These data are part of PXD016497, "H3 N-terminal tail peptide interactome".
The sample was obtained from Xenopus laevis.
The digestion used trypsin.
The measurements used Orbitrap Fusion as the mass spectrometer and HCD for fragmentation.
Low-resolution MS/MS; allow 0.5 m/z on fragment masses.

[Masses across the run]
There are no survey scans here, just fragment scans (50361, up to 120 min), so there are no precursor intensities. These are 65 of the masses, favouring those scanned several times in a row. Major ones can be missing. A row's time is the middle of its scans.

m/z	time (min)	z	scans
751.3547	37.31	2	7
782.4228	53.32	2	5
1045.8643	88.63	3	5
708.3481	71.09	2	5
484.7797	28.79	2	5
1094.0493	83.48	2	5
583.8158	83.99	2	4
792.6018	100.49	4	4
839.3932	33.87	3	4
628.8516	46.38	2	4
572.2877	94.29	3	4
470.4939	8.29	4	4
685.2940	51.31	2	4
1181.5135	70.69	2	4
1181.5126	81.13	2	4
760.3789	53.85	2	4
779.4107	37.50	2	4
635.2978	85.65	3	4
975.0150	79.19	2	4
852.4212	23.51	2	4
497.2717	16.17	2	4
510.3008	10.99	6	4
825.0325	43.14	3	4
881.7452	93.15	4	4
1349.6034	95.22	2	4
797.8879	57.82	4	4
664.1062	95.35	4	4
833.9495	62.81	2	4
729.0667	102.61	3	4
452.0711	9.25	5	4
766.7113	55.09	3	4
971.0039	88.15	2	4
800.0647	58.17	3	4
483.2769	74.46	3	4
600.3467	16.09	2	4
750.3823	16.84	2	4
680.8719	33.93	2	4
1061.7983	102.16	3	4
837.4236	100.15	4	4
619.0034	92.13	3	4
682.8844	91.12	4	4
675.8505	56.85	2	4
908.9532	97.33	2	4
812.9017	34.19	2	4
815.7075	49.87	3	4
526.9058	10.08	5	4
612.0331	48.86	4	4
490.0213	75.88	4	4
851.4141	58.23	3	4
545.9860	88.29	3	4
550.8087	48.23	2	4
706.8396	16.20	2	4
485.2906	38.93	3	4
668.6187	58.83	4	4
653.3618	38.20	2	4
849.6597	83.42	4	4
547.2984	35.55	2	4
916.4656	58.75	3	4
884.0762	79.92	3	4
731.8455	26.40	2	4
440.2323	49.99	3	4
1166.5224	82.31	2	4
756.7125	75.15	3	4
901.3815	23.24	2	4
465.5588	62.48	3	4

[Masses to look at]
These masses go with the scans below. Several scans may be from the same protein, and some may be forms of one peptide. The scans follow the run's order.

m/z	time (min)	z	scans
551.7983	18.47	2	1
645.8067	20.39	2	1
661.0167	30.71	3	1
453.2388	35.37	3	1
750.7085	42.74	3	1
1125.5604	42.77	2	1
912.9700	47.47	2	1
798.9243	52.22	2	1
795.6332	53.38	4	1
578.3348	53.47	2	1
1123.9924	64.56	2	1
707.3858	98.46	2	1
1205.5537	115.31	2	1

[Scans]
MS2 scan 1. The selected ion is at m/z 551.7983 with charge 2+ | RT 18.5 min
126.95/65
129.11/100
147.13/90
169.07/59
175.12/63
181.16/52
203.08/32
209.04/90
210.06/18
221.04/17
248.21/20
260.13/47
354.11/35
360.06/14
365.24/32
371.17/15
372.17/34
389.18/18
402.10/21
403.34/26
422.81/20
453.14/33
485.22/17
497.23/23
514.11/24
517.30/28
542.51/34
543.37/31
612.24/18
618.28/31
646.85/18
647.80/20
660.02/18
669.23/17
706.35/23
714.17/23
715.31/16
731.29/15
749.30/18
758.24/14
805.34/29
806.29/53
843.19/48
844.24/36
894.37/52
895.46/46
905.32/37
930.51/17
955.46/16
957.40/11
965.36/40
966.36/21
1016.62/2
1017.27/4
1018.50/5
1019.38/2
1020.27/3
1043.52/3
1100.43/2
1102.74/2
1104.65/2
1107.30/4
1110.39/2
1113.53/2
Annotated peaks: y(1)-H2O (129.11) | y(1) (147.13) | a(2) (181.16) | b(2) (209.04) | y(2) (260.13) | b(3)-H2O (354.11) | y(3)-H2O (371.17) | b(3) (372.17) | y(3) (389.18) | b(4) (485.22) | y(5) (517.30) | prec-H2O^2+ (542.51) | y(6) (618.28) | b(7) (714.17) | y(7) (731.29) | b(8) (843.19) | y(8) (894.37) | y(9) (965.36) | y(9) iso1 (966.36)
Match: HAYLTGAEIK, 0.99
From: Prefoldin subunit 1 (pfdn1.L, A0A1L8GXE1)

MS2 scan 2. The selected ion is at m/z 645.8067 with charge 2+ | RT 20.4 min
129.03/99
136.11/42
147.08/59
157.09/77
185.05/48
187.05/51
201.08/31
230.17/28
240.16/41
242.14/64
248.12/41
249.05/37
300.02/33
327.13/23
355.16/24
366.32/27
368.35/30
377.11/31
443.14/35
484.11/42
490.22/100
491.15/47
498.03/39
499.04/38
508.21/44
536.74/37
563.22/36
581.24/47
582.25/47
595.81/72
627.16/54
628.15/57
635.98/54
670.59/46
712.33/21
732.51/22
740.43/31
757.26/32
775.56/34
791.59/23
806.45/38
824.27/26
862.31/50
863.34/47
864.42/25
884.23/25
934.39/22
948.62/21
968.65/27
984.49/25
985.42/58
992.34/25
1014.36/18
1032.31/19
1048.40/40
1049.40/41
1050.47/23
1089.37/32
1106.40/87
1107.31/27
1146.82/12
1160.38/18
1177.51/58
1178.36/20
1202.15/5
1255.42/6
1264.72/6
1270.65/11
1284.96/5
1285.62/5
Annotated peaks: y(1)-H2O (129.03) | y(1) (147.08) | a(2) (157.09) | b(2) (185.05) | y(2)-H2O (230.17) | y(2) (248.12) | b(3) (300.02) | y(3) (377.11) | y(4) (490.22) | y(7) (862.31) | y(9) (1106.40) | y(9) iso1 (1107.31) | y(10)-NH3 (1160.38) | y(10) (1177.51) | y(10) iso1 (1178.36)
Match: LADENEELETK, 0.99
From: non-specific serine/threonine protein kinase (wnk1.L, A0A8J1MJG0)

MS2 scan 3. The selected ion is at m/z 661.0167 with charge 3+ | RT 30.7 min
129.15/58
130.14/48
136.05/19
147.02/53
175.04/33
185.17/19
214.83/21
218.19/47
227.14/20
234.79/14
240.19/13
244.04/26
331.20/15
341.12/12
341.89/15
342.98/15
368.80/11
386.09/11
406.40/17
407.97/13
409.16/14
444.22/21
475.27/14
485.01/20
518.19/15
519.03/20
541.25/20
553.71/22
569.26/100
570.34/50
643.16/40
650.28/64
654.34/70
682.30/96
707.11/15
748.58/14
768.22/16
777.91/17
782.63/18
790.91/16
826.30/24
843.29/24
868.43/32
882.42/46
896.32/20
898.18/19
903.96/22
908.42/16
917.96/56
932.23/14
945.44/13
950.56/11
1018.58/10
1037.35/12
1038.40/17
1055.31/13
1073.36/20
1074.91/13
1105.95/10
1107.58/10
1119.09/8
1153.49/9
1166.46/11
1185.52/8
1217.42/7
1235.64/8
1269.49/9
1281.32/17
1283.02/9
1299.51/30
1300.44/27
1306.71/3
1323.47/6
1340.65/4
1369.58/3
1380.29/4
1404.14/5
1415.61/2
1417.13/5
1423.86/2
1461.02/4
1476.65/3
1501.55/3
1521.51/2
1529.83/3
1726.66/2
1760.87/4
Annotated peaks: a(1) or y(1)-H2O (129.15) | y(1) (147.02) | y(2) (218.19) | a(2) (244.04) | y(3) (331.20) | b(3)-H2O (341.12) | b(6)^2+ (341.89) | b(9)^2+ (519.03) | y(5)-NH3 or a(5) (541.25) | b(5) (569.26) | b(5) iso1 (570.34) | y(11)^2+ (650.28) | b(6) (682.30) | y(12)^2+ (707.11) | b(14)^2+ (826.30) | b(15)^2+ (882.42) | y(16)-H2O^2+ (903.96) | b(8) (908.42) | b(16)^2+ (917.96) | b(9) (1037.35) | y(9) (1073.36) | b(10) (1166.46) | y(10)-NH3 (1185.52) | y(11) (1299.51) | y(11) iso1 (1300.44)
Match: RDSPLLPEEEEQRAIAK, 0.99
From: Eukaryotic translation initiation factor 4 gamma 2 (NAT1, Q5KTT8)

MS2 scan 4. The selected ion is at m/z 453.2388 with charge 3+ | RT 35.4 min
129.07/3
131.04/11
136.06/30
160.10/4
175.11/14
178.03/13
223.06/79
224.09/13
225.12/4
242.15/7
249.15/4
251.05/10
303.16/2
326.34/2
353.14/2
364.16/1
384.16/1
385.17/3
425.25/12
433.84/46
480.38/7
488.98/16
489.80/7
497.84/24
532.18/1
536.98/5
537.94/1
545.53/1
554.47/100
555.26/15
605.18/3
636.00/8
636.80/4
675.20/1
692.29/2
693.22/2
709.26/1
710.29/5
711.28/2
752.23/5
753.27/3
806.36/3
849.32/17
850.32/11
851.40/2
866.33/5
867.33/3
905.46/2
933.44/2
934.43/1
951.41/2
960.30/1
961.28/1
Annotated peaks: imm. Y (136.06) | y(1) (175.11) | a(2) (223.06) | b(2) (251.05) | y(2) (303.16) | y(5)^2+ (385.17) | y(6)^2+ (433.84) | y(7)^2+ (497.84) | y(8)^2+ (554.47) | y(4)-NH3 (605.18) | y(9)^2+ (636.00) | y(6)-NH3 (849.32) | y(6)-NH3 iso1 (850.32) | y(6) (866.33) | y(6) iso1 (867.33)
Match: SYLQPFRYQR, 0.99
From: LOC733268 protein (LOC733268, Q4V7H4)

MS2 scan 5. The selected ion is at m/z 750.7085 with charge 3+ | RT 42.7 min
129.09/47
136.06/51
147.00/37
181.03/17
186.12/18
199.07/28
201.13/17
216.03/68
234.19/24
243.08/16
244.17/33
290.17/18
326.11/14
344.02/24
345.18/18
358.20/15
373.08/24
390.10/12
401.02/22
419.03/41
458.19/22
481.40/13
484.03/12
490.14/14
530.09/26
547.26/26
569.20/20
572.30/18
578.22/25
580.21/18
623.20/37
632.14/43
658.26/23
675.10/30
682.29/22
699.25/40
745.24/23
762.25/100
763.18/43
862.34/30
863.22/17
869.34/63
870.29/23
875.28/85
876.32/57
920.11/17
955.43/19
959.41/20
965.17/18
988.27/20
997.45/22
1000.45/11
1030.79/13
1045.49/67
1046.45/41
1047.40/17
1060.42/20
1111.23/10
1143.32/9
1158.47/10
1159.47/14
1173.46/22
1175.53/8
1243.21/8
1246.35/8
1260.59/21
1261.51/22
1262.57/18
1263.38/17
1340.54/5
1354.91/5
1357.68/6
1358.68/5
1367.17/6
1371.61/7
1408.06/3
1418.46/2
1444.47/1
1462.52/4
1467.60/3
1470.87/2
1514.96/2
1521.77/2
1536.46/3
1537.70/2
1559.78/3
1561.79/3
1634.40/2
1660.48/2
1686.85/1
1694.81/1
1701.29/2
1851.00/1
Annotated peaks: y(1)-H2O (129.09) | imm. Y (136.06) | y(1) (147.00) | b(2)-NH3 (199.07) | b(4)^2+ or y(4)-H2O^2+ (201.13) | b(2) (216.03) | y(2) (234.19) | y(3)-H2O (344.02) | a(4) (373.08) | b(4) (401.02) | y(4) (419.03) | b(5) (458.19) | y(5)-NH3 or b(10)-H2O^2+ (530.09) | y(5) (547.26) | b(6)-NH3 (569.20) | y(11)-H2O^2+ (578.22) | b(12)^2+ (632.14) | y(6)-NH3 (658.26) | b(7)-NH3 (682.29) | b(7) (699.25) | y(7)-NH3 or b(14)^2+ (745.24) | y(7) (762.25) | y(7) iso1 (763.18) | b(8) (862.34) | b(8) iso1 (863.22) | y(8) (875.28) | y(8) iso1 (876.32) | y(10) (1045.49) | y(10) iso1 (1046.45) | b(10)-NH3 (1060.42) | y(11) (1173.46) | y(12) (1260.59) | b(13)-H2O (1357.68) | b(13)-H2O iso1 (1358.68) | y(13)-NH3 (1371.61)
Match: SQGQGQLYQSQGLLSQQGQSK, 0.99
From: a variant or close relative of Eukaryotic translation initiation factor 4 gamma 2 (NAT1, Q5KTT8)

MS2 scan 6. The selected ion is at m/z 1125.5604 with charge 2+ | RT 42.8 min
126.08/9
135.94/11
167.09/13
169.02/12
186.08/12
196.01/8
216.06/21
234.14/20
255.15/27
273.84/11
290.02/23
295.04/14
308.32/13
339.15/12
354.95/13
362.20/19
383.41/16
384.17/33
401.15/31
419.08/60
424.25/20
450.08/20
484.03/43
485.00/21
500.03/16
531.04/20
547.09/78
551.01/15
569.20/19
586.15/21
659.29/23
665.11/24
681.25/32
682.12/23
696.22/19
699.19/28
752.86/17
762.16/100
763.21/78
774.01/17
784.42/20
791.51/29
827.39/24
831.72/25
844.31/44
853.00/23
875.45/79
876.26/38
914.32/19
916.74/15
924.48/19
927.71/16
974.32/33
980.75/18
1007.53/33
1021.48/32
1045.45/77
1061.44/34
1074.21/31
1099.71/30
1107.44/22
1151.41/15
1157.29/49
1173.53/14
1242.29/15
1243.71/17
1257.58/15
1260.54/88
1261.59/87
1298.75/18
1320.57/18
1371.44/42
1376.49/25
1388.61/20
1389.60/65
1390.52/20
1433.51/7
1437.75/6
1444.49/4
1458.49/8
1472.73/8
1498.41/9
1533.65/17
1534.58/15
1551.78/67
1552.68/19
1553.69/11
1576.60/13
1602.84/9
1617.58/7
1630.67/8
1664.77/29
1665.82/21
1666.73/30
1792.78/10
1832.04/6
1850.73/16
The same neutral mass as scan 5, in a different charge state and at about the same time. Recurring here: scan 5's y(2), y(4), y(5), y(7), y(8), y(10), y(11) and y(12).
Annotated peaks: imm. Y (135.94) | b(2) (216.06) | y(2) (234.14) | b(3)-H2O (255.15) | y(3) (362.20) | b(4)-NH3 (384.17) | b(4) (401.15) | y(4) (419.08) | y(5) (547.09) | b(6)-NH3 (569.20) | b(6) (586.15) | b(7)-H2O (681.25) | b(7) (699.19) | y(7) (762.16) | b(8)-H2O (844.31) | y(8) (875.45) | y(8) iso1 (876.26) | y(10) (1045.45) | y(11) (1173.53) | y(12) (1260.54) | y(12) iso1 (1261.59) | y(13) (1388.61) | y(14)-H2O (1533.65) | y(14)-H2O iso1 (1534.58) | y(14) (1551.78) | y(14) iso1 (1552.68) | y(15) (1664.77) | y(15) iso1 (1665.82) | y(16) (1792.78)
Match: SQGQGQLYQSQGLLSQQGQSK, 0.99
From: a variant or close relative of Eukaryotic translation initiation factor 4 gamma 2 (NAT1, Q5KTT8)

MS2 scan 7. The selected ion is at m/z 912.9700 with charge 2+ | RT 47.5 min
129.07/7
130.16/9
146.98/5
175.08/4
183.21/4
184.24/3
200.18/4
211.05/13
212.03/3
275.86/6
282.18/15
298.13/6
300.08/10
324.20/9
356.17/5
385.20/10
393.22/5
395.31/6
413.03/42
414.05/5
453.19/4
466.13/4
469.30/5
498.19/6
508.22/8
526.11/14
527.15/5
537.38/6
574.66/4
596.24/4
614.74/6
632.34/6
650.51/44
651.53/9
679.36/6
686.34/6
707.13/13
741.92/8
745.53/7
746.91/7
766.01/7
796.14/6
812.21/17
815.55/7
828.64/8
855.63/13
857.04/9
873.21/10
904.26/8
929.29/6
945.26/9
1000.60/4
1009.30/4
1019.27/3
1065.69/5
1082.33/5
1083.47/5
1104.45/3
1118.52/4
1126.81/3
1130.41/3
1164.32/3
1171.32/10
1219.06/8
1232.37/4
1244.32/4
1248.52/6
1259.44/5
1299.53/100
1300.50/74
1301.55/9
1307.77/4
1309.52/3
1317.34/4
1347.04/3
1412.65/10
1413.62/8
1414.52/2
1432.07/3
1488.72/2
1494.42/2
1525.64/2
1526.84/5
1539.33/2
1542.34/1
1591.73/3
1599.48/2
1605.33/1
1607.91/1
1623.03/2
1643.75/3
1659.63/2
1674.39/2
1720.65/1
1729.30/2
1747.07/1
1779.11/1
Compared with scan 3, the neutral mass is about 156.10 Da lighter. Recurring here: that scan's y(1), y(11), y(11)^2+ and y(12)^2+. Shifted by that mass: scan 3's b(5) to 413.03 (b(4) here), b(6) to 526.11 (b(5) here).
Annotated peaks: y(1)-H2O (129.07) | y(1)-NH3 (130.16) | y(1) (146.98) | a(2) (175.08) | y(2)-H2O (200.18) | b(3)-H2O (282.18) | b(3) (300.08) | a(4) or y(4)-NH3 (385.20) | b(4) (413.03) | b(4) iso1 (414.05) | a(5) (498.19) | b(5)-H2O (508.22) | b(5) (526.11) | b(5) iso1 (527.15) | y(9)^2+ (537.38) | y(11)^2+ (650.51) | y(6) (686.34) | y(12)^2+ (707.13) | y(14)^2+ (812.21) | y(7) (815.55) | y(15)^2+ (855.63) | y(11) (1299.53) | y(11) iso1 (1300.50) | y(12) (1412.65) | y(12) iso1 (1413.62) | b(13) (1494.42)
Match: DSPLLPEEEEQRAIAK, 0.99
From: Eukaryotic translation initiation factor 4 gamma 2 (NAT1, Q5KTT8)

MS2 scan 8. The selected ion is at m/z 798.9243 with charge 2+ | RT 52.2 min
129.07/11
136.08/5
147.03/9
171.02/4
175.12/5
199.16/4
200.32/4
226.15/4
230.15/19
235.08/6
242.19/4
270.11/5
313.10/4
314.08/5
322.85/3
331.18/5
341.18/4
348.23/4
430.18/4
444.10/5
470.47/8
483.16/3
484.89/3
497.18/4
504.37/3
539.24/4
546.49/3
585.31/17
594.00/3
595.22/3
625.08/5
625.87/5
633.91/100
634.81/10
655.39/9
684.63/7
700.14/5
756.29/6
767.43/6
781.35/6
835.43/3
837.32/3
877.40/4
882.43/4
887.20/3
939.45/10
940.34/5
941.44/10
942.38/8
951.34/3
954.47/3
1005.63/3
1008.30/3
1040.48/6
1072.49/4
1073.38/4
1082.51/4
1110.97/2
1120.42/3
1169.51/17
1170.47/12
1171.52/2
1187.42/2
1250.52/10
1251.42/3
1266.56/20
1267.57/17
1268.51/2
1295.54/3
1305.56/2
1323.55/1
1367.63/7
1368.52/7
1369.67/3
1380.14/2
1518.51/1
Annotated peaks: y(1)-H2O (129.07) | y(1) (147.03) | b(2) (230.15) | y(2)-H2O (242.19) | b(3)-H2O (313.10) | b(3)-NH3 (314.08) | b(3) (331.18) | y(4) (430.18) | a(5) (497.18) | y(11)^2+ (585.31) | y(12)^2+ (633.91) | y(6) (655.39) | y(7) (756.29) | y(9) (941.44) | b(9) (942.38) | y(10) (1072.49) | y(11) (1169.51) | y(11) iso1 (1170.47) | y(12) (1266.56) | y(12) iso1 (1267.57) | y(13) (1367.63) | y(13) iso1 (1368.52)
Match: TQTPPMGQTPQLGLK, 0.99
From: Eukaryotic translation initiation factor 4 gamma 2 (NAT1, Q5KTT8)

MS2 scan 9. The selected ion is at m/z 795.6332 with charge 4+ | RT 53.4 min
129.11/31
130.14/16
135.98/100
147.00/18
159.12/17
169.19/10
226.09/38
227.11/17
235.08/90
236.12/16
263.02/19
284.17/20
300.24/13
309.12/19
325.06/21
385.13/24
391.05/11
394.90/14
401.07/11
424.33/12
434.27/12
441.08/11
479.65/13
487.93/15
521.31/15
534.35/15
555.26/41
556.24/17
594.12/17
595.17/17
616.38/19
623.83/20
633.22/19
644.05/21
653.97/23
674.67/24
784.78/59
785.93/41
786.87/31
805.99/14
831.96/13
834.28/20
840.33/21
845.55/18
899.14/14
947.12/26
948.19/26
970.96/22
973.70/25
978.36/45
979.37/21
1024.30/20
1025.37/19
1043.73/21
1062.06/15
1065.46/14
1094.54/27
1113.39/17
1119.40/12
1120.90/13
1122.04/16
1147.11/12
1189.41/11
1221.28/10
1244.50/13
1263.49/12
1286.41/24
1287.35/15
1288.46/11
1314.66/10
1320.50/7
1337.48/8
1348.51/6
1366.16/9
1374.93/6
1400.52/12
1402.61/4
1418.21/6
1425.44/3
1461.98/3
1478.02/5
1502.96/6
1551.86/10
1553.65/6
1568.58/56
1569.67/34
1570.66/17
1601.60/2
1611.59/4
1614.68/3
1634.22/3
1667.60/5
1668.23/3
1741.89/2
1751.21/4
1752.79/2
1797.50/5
Annotated peaks: y(1)-H2O (129.11) | imm. Y (135.98) | y(1) (147.00) | imm. W (159.12) | a(2) (235.08) | b(2) (263.02) | y(2) (284.17) | y(3) (385.13) | y(5) (555.26) | y(5) iso1 (556.24) | b(12)^2+ (644.05) | y(14)^2+ (784.78) | b(15)^2+ (805.99) | y(15)^2+ (834.28) | y(7) (840.33) | y(17)^2+ (947.12) | b(9) (978.36) | b(9) iso1 (979.37) | y(9)-NH3 (1065.46) | b(23)^2+ (1263.49) | b(12) (1286.41) | b(12) iso1 (1287.35) | y(12) (1400.52) | y(14) (1568.58) | y(14) iso1 (1569.67) | y(15) (1667.60)
Match: YVGGSDRDQPPNPQVPASQCNQWVGITHK with an M+1 precursor, 0.85
From: LOC733268 protein (LOC733268, Q4V7H4)

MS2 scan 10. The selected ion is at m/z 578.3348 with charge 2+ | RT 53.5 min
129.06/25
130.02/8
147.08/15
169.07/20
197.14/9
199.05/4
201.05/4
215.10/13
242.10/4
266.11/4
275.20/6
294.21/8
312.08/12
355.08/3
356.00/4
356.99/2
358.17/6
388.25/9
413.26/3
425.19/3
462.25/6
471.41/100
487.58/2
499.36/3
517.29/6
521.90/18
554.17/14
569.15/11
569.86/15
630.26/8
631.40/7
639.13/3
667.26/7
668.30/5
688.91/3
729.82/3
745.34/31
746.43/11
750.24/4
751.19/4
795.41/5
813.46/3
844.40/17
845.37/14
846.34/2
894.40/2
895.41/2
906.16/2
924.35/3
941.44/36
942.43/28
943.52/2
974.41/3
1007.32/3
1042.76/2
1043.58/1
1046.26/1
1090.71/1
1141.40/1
Annotated peaks: y(1)-H2O (129.06) | y(1) (147.08) | b(2)-H2O (197.14) | b(2) (215.10) | y(2) (275.20) | b(3)-H2O (294.21) | b(3) (312.08) | y(3) (388.25) | y(8)^2+ (471.41) | y(4) (517.29) | y(9)^2+ (521.90) | prec-H2O^2+ (569.15) | y(5) (630.26) | b(6) (639.13) | y(6) (745.34) | y(6) iso1 (746.43) | b(7)-H2O (750.24) | y(7) (844.40) | y(8) (941.44) | y(8) iso1 (942.43)
Match: (+42.01)-ATPVDLELKK, 0.99
From: Prefoldin subunit 1 (pfdn1.L, A0A1L8GXE1)

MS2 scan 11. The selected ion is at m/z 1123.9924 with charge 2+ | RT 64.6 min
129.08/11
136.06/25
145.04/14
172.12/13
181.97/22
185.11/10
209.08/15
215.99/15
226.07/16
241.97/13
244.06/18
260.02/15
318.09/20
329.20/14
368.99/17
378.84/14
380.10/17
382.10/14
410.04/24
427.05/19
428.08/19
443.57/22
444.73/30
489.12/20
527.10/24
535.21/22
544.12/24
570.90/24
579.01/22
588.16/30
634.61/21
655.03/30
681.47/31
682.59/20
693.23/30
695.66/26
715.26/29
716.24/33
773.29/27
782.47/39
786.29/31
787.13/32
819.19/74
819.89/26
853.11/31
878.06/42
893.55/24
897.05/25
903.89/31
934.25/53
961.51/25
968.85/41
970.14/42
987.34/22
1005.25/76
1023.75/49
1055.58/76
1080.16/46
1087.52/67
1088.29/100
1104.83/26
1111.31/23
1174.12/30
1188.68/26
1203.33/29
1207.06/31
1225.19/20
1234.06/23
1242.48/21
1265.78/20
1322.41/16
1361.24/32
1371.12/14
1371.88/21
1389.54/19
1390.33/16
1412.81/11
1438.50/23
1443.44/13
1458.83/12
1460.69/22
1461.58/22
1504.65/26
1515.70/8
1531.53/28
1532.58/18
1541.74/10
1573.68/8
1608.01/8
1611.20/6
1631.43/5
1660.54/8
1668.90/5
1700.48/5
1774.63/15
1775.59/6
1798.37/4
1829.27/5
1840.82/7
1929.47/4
Annotated peaks: imm. Y (136.06) | y(1) (181.97) | y(2) (329.20) | y(5) (588.16) | y(6) (716.24) | y(7) (787.13) | b(8) (934.25) | b(9)-H2O (987.34) | b(9) (1005.25) | b(11) (1203.33) | y(11) (1242.48) | b(12) (1389.54) | b(13)-NH3 (1443.44) | b(13) (1460.69) | b(13) iso1 (1461.58) | b(14) (1531.53) | b(14) iso1 (1532.58) | a(15) (1631.43) | b(16) (1774.63) | b(16) iso1 (1775.59)
Match: MNTNSRTEAPTWAAQDSGFY, 0.99
From: Eukaryotic translation initiation factor 3 subunit E-A (eif3e-a, Q05AY2)

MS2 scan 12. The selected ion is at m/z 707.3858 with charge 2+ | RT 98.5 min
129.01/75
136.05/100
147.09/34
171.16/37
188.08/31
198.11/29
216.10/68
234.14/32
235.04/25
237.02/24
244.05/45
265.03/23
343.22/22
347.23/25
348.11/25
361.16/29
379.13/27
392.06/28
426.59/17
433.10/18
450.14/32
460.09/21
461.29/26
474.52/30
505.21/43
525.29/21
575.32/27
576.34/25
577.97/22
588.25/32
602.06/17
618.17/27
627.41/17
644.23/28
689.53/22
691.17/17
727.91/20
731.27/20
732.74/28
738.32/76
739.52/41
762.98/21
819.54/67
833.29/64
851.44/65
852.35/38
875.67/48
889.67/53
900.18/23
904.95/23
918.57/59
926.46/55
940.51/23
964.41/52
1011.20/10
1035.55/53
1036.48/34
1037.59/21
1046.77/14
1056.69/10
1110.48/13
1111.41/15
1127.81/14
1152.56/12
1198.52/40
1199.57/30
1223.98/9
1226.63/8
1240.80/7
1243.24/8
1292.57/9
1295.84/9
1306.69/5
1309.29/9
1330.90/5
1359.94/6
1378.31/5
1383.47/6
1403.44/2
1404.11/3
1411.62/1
Annotated peaks: y(1)-H2O (129.01) | imm. Y (136.05) | y(1) (147.09) | a(2) (188.08) | b(2)-H2O (198.11) | b(2) (216.10) | y(2) (234.14) | y(3) (347.23) | b(3)-H2O (361.16) | b(3) (379.13) | b(4)-NH3 (433.10) | b(4) (450.14) | y(5) (575.32) | y(6) (738.32) | y(6) iso1 (739.52) | y(7) (851.44) | y(7) iso1 (852.35) | y(8) (964.41) | y(9) (1035.55) | y(9) iso1 (1036.48) | a(10) (1152.56) | y(10) (1198.52) | y(10) iso1 (1199.57)
Match: NTYAILYDIISK, 0.99
From: Proteasome activator complex subunit 1 (psme1.S, Q6GP09)

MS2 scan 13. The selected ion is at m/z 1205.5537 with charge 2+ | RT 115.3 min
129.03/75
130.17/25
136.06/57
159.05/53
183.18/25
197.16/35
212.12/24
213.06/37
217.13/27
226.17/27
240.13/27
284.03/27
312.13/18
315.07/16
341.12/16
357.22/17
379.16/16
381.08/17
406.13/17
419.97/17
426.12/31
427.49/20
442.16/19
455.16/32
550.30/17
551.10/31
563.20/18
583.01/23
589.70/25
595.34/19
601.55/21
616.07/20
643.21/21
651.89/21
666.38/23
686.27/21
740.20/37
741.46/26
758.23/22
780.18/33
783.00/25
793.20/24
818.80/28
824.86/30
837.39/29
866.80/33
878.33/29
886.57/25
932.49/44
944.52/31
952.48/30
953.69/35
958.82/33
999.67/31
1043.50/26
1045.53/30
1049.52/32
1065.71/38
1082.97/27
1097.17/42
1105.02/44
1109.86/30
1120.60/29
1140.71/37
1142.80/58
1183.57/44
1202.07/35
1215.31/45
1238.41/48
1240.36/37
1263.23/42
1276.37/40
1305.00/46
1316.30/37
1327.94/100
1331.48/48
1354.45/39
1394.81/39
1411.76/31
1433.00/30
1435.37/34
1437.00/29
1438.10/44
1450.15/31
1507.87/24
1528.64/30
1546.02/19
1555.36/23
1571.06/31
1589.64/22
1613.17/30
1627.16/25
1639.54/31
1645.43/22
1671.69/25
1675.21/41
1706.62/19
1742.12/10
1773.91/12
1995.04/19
Annotated peaks: no assignments
Match: no peptide assigned

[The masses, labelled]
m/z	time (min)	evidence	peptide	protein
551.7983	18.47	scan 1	HAYLTGAEIK	pfdn1.L
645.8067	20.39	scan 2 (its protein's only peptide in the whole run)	LADENEELETK	wnk1.L (rests on one peptide)
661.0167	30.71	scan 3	RDSPLLPEEEEQRAIAK	NAT1
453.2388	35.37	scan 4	SYLQPFRYQR	LOC733268 protein (Q4V7H4)
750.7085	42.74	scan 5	SQGQGQLYQSQGLLSQQGQSK	a variant or close relative of NAT1
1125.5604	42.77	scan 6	SQGQGQLYQSQGLLSQQGQSK	a variant or close relative of NAT1
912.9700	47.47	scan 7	DSPLLPEEEEQRAIAK	NAT1
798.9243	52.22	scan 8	TQTPPMGQTPQLGLK	NAT1
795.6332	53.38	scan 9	YVGGSDRDQPPNPQVPASQCNQWVGITHK with an M+1 precursor	LOC733268 protein (Q4V7H4)
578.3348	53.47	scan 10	(+42.01)-ATPVDLELKK	pfdn1.L
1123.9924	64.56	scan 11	MNTNSRTEAPTWAAQDSGFY	eif3e-a
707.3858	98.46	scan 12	NTYAILYDIISK	psme1.S
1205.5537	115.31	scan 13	unknown	-

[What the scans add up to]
- Scans 1 and 10: 2 peptides of Prefoldin subunit 1 (pfdn1.L, A0A1L8GXE1). These scans cover residues 2-11 and 43-52 of its 122 residues.
- Scans 3, 5, 6, 7 and 8: 4 peptides of Eukaryotic translation initiation factor 4 gamma 2 (NAT1, Q5KTT8) or of its close relatives.
- Scans 4 and 9: 2 peptides of LOC733268 protein (LOC733268, Q4V7H4). These scans cover residues 198-226 and 231-240 of its 276 residues.